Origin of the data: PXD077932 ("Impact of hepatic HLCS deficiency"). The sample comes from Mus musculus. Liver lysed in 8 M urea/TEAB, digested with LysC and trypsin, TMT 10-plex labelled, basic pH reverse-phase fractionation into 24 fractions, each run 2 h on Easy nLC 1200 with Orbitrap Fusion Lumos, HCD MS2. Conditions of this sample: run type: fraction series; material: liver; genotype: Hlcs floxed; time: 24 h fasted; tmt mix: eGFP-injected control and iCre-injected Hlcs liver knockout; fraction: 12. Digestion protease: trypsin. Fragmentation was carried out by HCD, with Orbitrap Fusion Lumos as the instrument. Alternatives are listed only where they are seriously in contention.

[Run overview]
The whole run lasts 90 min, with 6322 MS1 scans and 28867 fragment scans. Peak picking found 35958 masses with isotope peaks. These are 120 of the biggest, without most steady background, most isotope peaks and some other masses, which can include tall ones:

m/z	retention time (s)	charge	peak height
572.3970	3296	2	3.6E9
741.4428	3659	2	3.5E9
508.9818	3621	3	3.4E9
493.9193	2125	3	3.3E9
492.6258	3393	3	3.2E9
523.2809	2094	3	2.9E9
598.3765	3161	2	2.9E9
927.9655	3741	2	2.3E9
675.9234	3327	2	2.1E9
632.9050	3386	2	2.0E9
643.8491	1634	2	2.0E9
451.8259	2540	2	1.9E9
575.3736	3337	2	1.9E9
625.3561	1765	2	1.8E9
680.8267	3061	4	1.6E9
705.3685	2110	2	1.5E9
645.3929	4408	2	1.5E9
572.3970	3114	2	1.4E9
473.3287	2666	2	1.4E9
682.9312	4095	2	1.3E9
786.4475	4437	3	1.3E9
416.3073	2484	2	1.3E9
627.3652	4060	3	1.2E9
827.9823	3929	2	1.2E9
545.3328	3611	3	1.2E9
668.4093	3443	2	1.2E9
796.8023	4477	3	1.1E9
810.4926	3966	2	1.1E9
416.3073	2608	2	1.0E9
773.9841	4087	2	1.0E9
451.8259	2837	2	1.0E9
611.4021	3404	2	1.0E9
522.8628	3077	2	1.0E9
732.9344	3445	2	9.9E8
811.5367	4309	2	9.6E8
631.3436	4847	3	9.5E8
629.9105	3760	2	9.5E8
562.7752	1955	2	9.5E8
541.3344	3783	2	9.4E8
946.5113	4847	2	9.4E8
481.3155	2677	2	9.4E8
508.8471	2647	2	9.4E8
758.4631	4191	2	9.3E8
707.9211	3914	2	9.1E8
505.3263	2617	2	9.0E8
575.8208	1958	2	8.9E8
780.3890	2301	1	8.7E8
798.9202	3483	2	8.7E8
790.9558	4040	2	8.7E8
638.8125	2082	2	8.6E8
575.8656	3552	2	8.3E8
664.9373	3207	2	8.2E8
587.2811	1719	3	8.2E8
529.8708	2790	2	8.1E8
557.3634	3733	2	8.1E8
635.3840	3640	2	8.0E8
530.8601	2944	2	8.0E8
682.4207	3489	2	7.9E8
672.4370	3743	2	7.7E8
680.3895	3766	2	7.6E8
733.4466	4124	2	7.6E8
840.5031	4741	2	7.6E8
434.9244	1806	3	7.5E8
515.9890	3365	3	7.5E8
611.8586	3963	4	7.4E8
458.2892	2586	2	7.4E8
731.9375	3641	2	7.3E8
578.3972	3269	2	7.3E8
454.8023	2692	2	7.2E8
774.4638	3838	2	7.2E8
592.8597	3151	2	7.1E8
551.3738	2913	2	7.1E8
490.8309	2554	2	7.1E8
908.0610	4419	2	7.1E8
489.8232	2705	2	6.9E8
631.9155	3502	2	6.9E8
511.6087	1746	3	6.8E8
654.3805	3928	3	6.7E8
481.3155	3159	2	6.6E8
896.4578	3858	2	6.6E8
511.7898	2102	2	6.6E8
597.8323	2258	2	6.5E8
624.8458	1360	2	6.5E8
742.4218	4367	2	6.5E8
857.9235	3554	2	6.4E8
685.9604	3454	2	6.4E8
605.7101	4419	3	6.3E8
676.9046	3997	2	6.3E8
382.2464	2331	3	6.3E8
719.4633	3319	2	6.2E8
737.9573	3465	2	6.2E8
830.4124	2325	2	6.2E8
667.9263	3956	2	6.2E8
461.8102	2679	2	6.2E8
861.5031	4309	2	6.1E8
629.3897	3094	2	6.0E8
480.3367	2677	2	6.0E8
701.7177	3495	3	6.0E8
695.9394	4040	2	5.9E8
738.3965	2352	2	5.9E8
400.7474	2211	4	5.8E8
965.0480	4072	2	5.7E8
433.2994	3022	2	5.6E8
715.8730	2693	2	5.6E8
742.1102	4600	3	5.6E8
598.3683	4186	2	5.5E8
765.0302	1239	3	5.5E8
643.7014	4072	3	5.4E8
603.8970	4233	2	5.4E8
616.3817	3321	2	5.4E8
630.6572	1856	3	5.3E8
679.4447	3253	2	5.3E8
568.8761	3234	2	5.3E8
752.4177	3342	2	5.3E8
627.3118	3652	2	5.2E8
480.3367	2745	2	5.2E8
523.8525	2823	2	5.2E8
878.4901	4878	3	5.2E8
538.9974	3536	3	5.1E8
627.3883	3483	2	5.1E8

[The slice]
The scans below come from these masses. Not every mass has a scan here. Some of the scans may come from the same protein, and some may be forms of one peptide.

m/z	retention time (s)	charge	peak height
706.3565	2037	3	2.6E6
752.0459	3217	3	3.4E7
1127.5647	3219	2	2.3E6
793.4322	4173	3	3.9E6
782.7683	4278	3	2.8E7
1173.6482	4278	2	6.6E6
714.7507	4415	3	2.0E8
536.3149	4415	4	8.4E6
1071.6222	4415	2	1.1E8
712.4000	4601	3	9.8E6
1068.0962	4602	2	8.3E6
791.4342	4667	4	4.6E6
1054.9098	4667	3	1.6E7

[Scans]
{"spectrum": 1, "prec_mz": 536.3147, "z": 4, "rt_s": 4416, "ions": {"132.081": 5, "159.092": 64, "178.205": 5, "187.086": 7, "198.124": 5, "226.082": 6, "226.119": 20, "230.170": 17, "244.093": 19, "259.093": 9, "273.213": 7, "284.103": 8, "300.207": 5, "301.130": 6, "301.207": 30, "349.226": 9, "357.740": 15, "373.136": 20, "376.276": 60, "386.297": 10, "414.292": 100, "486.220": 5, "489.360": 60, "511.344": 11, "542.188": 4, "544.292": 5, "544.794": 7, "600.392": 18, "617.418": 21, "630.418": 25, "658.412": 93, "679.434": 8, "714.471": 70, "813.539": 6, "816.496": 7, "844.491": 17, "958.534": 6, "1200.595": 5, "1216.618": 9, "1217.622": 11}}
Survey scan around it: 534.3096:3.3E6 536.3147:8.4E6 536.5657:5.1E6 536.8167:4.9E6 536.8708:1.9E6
Peak annotations: 376.276 [y1 +K[TMT6plex]]; 489.360 [y2 +I]; 617.418 [y3 +Q]; 714.471 [y4 +P]; 357.740 [y4(2+)]; 813.539 [y5 +V]; 301.207 [b1 +[TMT6plex]-A]; 414.292 [b2 +L]; 511.344 [b3 +P]; 658.412 [b4 +F]; 844.491 [b5 +W]; 958.534 [b6 +N]; 1216.618 [b8 +EE]; 600.392 [y3-NH3]; 349.226 [y4-NH3(2+)]; 273.213 [a1]; 386.297 [a2]; 630.418 [a4]; 816.496 [a5]; 198.124 [PQ-CO internal]; 226.082 [NE-H2O internal]; 226.119 [PQ internal]; 244.093 [NE internal]; 259.093 [EE internal]; 301.130 [WN internal]; 373.136 [NEE internal]; 486.220 [NEEI internal]; 544.292 [LPFW internal]; 159.092 [immonium W]; 230.170 [whole tag]; 1217.622 [b8 iso1]
Best candidate: [TMT6plex]-ALPFWNEEIVPQIK[TMT6plex] (99%)
Protein: Phosphoglycerate mutase 1 (Pgam1, Q9DBJ1)

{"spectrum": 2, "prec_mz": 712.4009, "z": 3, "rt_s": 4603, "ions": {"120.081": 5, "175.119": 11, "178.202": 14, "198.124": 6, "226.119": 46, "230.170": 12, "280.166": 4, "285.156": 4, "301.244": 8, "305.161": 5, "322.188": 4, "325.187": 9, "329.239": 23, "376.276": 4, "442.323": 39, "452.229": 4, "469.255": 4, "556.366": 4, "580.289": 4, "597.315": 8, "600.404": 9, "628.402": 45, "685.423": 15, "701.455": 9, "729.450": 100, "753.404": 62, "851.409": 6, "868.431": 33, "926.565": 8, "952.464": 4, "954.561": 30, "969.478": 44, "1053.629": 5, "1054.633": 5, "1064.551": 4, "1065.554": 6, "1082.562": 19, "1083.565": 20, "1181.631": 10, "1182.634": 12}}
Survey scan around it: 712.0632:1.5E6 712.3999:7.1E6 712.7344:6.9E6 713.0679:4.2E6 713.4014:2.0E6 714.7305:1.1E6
Peak annotations: 175.119 [y1 +R]; 322.188 [y2 +F]; 469.255 [y3 +F]; 597.315 [y4 +Q]; 753.404 [y6 +GV]; 868.431 [y7 +N[Deamidated]]; 969.478 [y8 +T]; 1082.562 [y9 +L]; 1181.631 [y10 +V]; 329.239 [b1 +[TMT6plex]-V]; 442.323 [b2 +L]; 628.402 [b3 +W]; 729.450 [b4 +T]; 954.561 [b6 +PQ]; 1053.629 [b7 +V]; 305.161 [y2-NH3]; 452.229 [y3-NH3]; 580.289 [y4-NH3]; 851.409 [y7-NH3]; 1064.551 [y9-H2O]; 301.244 [a1]; 600.404 [a3]; 701.455 [a4]; 926.565 [a6]; 198.124 [PQ-CO internal]; 226.119 [PQ internal]; 285.156 [GVQ internal]; 325.187 [PQV internal]; 120.081 [immonium F]; 230.170 [whole tag]; 1054.633 [b7 iso1]; 1065.554 [y9-H2O iso1]; 1083.565 [y9 iso1]; 1182.634 [y10 iso1]
Best candidate: [TMT6plex]-VLWTPQVLTN[Deamidated]GVQFFR (99%)
Protein: Galactose mutarotase (Galm, Q8K157)

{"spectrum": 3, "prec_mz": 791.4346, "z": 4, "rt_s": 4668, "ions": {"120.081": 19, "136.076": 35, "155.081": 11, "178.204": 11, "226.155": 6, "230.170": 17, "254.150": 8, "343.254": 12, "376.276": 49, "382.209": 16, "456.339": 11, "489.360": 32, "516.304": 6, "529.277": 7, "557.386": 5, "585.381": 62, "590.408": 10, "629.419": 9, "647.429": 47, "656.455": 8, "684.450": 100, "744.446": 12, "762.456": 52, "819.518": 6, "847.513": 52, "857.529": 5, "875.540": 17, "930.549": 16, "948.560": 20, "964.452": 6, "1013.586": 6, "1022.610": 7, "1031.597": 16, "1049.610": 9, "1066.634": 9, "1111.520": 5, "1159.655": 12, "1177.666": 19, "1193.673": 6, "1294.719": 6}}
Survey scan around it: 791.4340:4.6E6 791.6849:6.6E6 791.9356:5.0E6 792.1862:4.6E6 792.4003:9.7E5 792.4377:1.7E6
Peak annotations: 376.276 [y1 +K[TMT6plex]]; 489.360 [y2 +L]; 590.408 [y3 +T]; 647.429 [y4 +G]; 762.456 [y5 +D]; 875.540 [y6 +L]; 1022.610 [y7 +F]; 1193.673 [y9 +GN]; 1294.719 [y10 +T]; 343.254 [b1 +[TMT6plex]-I]; 456.339 [b2 +L]; 585.381 [b3 +E]; 684.450 [b4 +V]; 847.513 [b5 +Y]; 948.560 [b6 +T]; 1049.610 [b7 +T]; 1177.666 [b8 +Q]; 629.419 [y4-H2O]; 744.446 [y5-H2O]; 857.529 [y6-H2O]; 930.549 [b6-H2O]; 1031.597 [b7-H2O]; 1159.655 [b8-H2O]; 557.386 [a3]; 656.455 [a4]; 819.518 [a5]; 155.081 [PG internal]; 254.150 [PGV internal]; 382.209 [QPGV internal]; 529.277 [PGVQF internal]; 120.081 [immonium F]; 136.076 [immonium Y]; 230.170 [whole tag]
Best candidate: [TMT6plex]-ILEVYTTQPGVQFYTGNFLDGTLK[TMT6plex] (99%)
Protein: Galactose mutarotase (Galm, Q8K157)

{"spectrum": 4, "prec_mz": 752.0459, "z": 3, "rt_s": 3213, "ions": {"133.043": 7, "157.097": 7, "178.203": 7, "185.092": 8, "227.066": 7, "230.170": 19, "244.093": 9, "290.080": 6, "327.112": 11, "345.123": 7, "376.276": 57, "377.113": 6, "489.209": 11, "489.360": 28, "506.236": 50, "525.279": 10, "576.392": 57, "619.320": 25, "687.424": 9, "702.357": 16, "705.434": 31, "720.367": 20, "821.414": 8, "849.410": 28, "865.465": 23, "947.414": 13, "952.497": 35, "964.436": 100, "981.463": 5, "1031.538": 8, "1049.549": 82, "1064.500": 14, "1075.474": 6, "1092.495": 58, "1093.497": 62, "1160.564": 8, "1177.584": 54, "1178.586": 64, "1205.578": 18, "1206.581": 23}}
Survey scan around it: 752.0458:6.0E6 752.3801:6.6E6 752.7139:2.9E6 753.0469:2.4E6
Peak annotations: 376.276 [y1 +K[TMT6plex]]; 489.360 [y2 +L]; 576.392 [y3 +S]; 705.434 [y4 +E]; 865.465 [y5 +C[Carbamidomethyl]]; 952.497 [y6 +S]; 1049.549 [y7 +P]; 525.279 [y7(2+)]; 506.236 [b4]; 619.320 [b5 +L]; 720.367 [b6 +T]; 849.410 [b7 +E]; 964.436 [b8 +D]; 1092.495 [b9 +Q]; 1205.578 [b10 +L]; 687.424 [y4-H2O]; 1031.538 [y7-H2O]; 489.209 [b4-NH3]; 702.357 [b6-H2O]; 947.414 [b8-NH3]; 1075.474 [b9-NH3]; 821.414 [a7]; 1064.500 [a9]; 1177.584 [a10]; 157.097 [PS-CO internal]; 185.092 [PS internal]; 244.093 [DQ internal]; 290.080 [C[Carbamidomethyl]E internal]; 327.112 [PSC[Carbamidomethyl]-H2O internal]; 345.123 [PSC[Carbamidomethyl] internal]; 377.113 [SC[Carbamidomethyl]E internal]; 133.043 [immonium C(cam)]; 230.170 [whole tag]; 1093.497 [b9 iso1]; 1178.586 [a10 iso1]; 1206.581 [b10 iso1]
Best candidate: RYADLTEDQLPSC[Carbamidomethyl]ESLK[TMT6plex] (99%)
Protein: Phosphoglycerate mutase 1 (Pgam1, Q9DBJ1)

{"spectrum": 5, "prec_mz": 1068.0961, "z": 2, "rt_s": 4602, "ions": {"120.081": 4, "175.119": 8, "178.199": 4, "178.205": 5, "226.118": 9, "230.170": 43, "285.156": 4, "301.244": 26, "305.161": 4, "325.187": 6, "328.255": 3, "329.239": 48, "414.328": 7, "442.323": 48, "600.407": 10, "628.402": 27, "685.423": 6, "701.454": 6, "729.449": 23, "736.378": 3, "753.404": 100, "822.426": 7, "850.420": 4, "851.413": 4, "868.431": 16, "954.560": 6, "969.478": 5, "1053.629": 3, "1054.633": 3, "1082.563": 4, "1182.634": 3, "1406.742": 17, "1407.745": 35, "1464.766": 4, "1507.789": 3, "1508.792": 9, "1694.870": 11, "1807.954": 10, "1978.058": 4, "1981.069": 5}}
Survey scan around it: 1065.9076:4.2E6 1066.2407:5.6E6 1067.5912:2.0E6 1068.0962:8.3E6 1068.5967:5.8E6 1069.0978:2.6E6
The same neutral mass as scan 2, in a different charge state and at about the same time. Shared peaks include scan 2's b4, b6, b7, y1, y6, y7, y8 and y9.
Peak annotations: 175.119 [y1 +R]; 753.404 [y6]; 868.431 [y7 +N[Deamidated]]; 969.478 [y8 +T]; 1082.563 [y9 +L]; 1406.742 [y12 +PQV]; 1507.789 [y13 +T]; 329.239 [b1 +[TMT6plex]-V]; 442.323 [b2 +L]; 628.402 [b3 +W]; 729.449 [b4 +T]; 954.560 [b6 +PQ]; 1053.629 [b7 +V]; 305.161 [y2-NH3]; 736.378 [y6-NH3]; 301.244 [a1]; 414.328 [a2]; 600.407 [a3]; 701.454 [a4]; 226.118 [PQ internal]; 285.156 [GVQ internal]; 325.187 [PQV internal]; 120.081 [immonium F]; 230.170 [whole tag]; 1054.633 [b7 iso1]
Best candidate: [TMT6plex]-VLWTPQVLTN[Deamidated]GVQFFR (99%)
Protein: Galactose mutarotase (Galm, Q8K157)

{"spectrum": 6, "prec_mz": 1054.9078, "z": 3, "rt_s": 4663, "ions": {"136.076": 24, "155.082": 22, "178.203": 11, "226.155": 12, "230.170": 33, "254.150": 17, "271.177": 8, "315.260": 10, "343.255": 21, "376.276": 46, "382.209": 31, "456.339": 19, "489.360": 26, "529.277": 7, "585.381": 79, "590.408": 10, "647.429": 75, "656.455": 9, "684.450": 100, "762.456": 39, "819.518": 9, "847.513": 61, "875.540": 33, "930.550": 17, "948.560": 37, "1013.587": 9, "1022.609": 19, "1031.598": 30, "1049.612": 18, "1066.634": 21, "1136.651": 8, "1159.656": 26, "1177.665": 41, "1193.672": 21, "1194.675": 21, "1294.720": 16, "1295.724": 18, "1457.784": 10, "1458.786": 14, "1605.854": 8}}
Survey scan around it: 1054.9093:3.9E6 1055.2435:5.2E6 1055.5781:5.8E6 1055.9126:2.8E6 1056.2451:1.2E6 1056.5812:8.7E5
The same neutral mass as scan 3, in a different charge state and at about the same time. The peaks in common include that scan's y2, y3, y4, y5, y6, y7, y9 and y10.
Peak annotations: 376.276 [y1 +K[TMT6plex]]; 489.360 [y2 +L]; 590.408 [y3 +T]; 647.429 [y4 +G]; 762.456 [y5 +D]; 875.540 [y6 +L]; 1022.609 [y7 +F]; 1136.651 [y8 +N]; 1193.672 [y9 +G]; 1294.720 [y10 +T]; 1457.784 [y11 +Y]; 343.255 [b1 +[TMT6plex]-I]; 456.339 [b2 +L]; 585.381 [b3 +E]; 684.450 [b4 +V]; 847.513 [b5 +Y]; 948.560 [b6 +T]; 1049.612 [b7 +T]; 1177.665 [b8 +Q]; 930.550 [b6-H2O]; 1031.598 [b7-H2O]; 1159.656 [b8-H2O]; 315.260 [a1]; 656.455 [a4]; 819.518 [a5]; 155.082 [PG internal]; 254.150 [PGV internal]; 382.209 [QPGV internal]; 529.277 [PGVQF internal]; 136.076 [immonium Y]; 230.170 [whole tag]; 1194.675 [y9 iso1]; 1295.724 [y10 iso1]; 1458.786 [y11 iso1]
Best candidate: [TMT6plex]-ILEVYTTQPGVQFYTGNFLDGTLK[TMT6plex] (99%)
Protein: Galactose mutarotase (Galm, Q8K157)

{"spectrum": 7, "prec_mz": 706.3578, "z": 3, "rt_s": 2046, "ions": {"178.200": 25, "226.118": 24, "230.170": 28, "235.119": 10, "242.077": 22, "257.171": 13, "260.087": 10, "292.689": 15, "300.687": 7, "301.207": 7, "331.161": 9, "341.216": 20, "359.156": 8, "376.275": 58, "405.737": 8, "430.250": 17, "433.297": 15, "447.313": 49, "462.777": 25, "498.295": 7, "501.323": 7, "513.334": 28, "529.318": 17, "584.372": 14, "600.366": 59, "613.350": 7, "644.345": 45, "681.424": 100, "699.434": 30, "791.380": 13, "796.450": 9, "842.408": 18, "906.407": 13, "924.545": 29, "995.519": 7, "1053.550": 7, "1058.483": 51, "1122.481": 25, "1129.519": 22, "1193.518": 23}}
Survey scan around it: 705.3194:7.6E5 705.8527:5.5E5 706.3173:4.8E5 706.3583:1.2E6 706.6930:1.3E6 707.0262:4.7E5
Peak annotations: none made
Best candidate: unidentified

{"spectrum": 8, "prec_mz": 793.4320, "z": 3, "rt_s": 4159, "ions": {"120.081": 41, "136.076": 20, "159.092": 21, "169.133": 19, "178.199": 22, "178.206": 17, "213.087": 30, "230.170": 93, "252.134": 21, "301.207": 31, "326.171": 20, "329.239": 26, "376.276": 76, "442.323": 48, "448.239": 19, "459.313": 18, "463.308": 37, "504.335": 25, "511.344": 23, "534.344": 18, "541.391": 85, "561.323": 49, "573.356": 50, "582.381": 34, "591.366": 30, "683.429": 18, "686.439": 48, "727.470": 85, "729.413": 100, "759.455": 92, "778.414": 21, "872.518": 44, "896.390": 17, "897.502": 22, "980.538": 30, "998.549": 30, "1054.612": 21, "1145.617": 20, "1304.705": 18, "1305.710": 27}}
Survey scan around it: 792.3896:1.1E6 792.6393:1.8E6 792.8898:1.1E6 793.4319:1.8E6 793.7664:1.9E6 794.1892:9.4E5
Peak annotations: 376.276 [y1 +K[TMT6plex]]; 504.335 [y3 +GA]; 591.366 [y4 +S]; 759.455 [y6 +PA]; 448.239 [b1 +[TMT6plex]-W[Dioxidation]]; 561.323 [b2 +L]; 729.413 [b4 +PA]; 897.502 [b6 +PA]; 998.549 [b7 +T]; 1145.617 [b8 +F]; 573.356 [y4-H2O]; 980.538 [b7-H2O]; 213.087 [DP internal]; 120.081 [immonium F]; 136.076 [immonium Y]; 159.092 [immonium W]; 230.170 [whole tag]
Best candidate: [TMT6plex]-W[Dioxidation]LPAPATFPVYDPASGAK[TMT6plex] (90%)
Protein: Succinate-semialdehyde dehydrogenase, mitochondrial (Aldh5a1, Q8BWF0)

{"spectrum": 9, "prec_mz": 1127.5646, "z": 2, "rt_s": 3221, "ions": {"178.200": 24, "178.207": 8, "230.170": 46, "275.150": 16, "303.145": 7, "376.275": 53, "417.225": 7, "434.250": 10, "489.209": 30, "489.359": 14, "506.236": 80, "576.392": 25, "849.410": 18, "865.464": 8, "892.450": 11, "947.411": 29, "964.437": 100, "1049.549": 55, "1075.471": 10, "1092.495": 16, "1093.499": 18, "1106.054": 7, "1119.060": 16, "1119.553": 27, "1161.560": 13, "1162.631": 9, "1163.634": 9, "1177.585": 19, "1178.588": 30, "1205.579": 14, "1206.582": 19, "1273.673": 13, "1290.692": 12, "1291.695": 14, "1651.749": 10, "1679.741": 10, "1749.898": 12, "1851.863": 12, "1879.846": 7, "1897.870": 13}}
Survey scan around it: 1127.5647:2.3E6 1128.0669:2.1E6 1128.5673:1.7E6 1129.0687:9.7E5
Same neutral mass as scan 4, at another charge and at about the same time. Shared peaks include scan 4's b8, b9, b10, y1, y2, y3, y5 and y7.
Peak annotations: 376.275 [y1 +K[TMT6plex]]; 489.359 [y2 +L]; 576.392 [y3 +S]; 865.464 [y5 +C[Carbamidomethyl]E]; 1049.549 [y7 +PS]; 1162.631 [y8 +L]; 1290.692 [y9 +Q]; 506.236 [b4]; 849.410 [b7 +LTE]; 964.437 [b8 +D]; 1092.495 [b9 +Q]; 1205.579 [b10 +L]; 1273.673 [y9-NH3]; 303.145 [b2-NH3]; 489.209 [b4-NH3]; 947.411 [b8-NH3]; 1075.471 [b9-NH3]; 1177.585 [a10]; 1119.060 [prec-NH3(2+)]; 230.170 [whole tag]; 1093.499 [b9 iso1]; 1119.553 [prec-NH3(2+) iso1]; 1163.634 [y8 iso1]; 1206.582 [b10 iso1]; 1291.695 [y9 iso1]
Best candidate: RYADLTEDQLPSC[Carbamidomethyl]ESLK[TMT6plex] (99%)
Protein: Phosphoglycerate mutase 1 (Pgam1, Q9DBJ1)

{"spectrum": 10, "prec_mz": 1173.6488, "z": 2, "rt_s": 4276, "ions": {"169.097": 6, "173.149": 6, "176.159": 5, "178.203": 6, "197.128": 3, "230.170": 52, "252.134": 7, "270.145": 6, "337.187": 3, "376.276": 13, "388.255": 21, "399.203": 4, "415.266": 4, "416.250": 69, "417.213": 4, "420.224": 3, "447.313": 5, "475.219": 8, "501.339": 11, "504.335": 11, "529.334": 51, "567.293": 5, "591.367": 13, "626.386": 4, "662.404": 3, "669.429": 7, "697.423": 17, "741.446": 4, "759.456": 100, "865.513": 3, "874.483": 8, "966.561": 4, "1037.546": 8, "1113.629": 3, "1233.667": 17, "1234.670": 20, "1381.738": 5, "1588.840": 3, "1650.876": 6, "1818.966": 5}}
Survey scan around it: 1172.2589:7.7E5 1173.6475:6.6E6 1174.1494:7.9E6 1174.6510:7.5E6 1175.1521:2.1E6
Against scan 8, the neutral mass is about 31.99 Da lighter. The peaks in common include that scan's y1, y3, y4 and y6. Shifted by that mass: that scan's b1 to 416.250, b2 to 529.334, b4 to 697.423, b6 to 865.513, b7 to 966.561.
Peak annotations: 376.276 [y1 +K[TMT6plex]]; 447.313 [y2 +A]; 504.335 [y3 +G]; 591.367 [y4 +S]; 662.404 [y5 +A]; 759.456 [y6 +P]; 874.483 [y7 +D]; 1037.546 [y8 +Y]; 1233.667 [y10 +PV]; 416.250 [b1 +[TMT6plex]-W]; 529.334 [b2 +L]; 626.386 [b3 +P]; 697.423 [b4 +A]; 865.513 [b6 +PA]; 966.561 [b7 +T]; 1113.629 [b8 +F]; 741.446 [y6-H2O]; 388.255 [a1]; 501.339 [a2]; 669.429 [a4]; 169.097 [PA internal]; 197.128 [PV internal]; 252.134 [PAT-H2O internal]; 270.145 [PAT internal]; 337.187 [PAPA internal]; 417.213 [PATF internal]; 475.219 [PVYD internal]; 230.170 [whole tag]; 1234.670 [y10 iso1]
Best candidate: [TMT6plex]-WLPAPATFPVYDPASGAK[TMT6plex] (99%)
Protein: Succinate-semialdehyde dehydrogenase, mitochondrial (Aldh5a1, Q8BWF0)

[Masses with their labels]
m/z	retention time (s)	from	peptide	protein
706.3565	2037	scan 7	unassigned	-
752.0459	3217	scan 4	RYADLTEDQLPSC[Carbamidomethyl]ESLK[TMT6plex]	Pgam1
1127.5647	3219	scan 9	RYADLTEDQLPSC[Carbamidomethyl]ESLK[TMT6plex]	Pgam1
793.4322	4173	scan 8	[TMT6plex]-W[Dioxidation]LPAPATFPVYDPASGAK[TMT6plex]	Aldh5a1
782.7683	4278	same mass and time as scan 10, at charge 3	[TMT6plex]-WLPAPATFPVYDPASGAK[TMT6plex]	Aldh5a1
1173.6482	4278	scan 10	[TMT6plex]-WLPAPATFPVYDPASGAK[TMT6plex]	Aldh5a1
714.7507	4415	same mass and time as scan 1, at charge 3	[TMT6plex]-ALPFWNEEIVPQIK[TMT6plex]	Pgam1
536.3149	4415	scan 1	[TMT6plex]-ALPFWNEEIVPQIK[TMT6plex]	Pgam1
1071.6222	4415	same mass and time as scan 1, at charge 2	[TMT6plex]-ALPFWNEEIVPQIK[TMT6plex]	Pgam1
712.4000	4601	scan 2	[TMT6plex]-VLWTPQVLTN[Deamidated]GVQFFR	Galm
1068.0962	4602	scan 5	[TMT6plex]-VLWTPQVLTN[Deamidated]GVQFFR	Galm
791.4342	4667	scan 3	[TMT6plex]-ILEVYTTQPGVQFYTGNFLDGTLK[TMT6plex]	Galm
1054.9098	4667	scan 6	[TMT6plex]-ILEVYTTQPGVQFYTGNFLDGTLK[TMT6plex]	Galm

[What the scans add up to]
- Scans 1, 4 and 9: 2 peptides of Phosphoglycerate mutase 1 (Pgam1, Q9DBJ1). These scans cover residues 141-157 and 163-176 of its 254 residues.
- Scans 2, 3, 5 and 6: 2 peptides of Galactose mutarotase (Galm, Q8K157). These scans cover residues 116-131 and 268-291 of its 342 residues.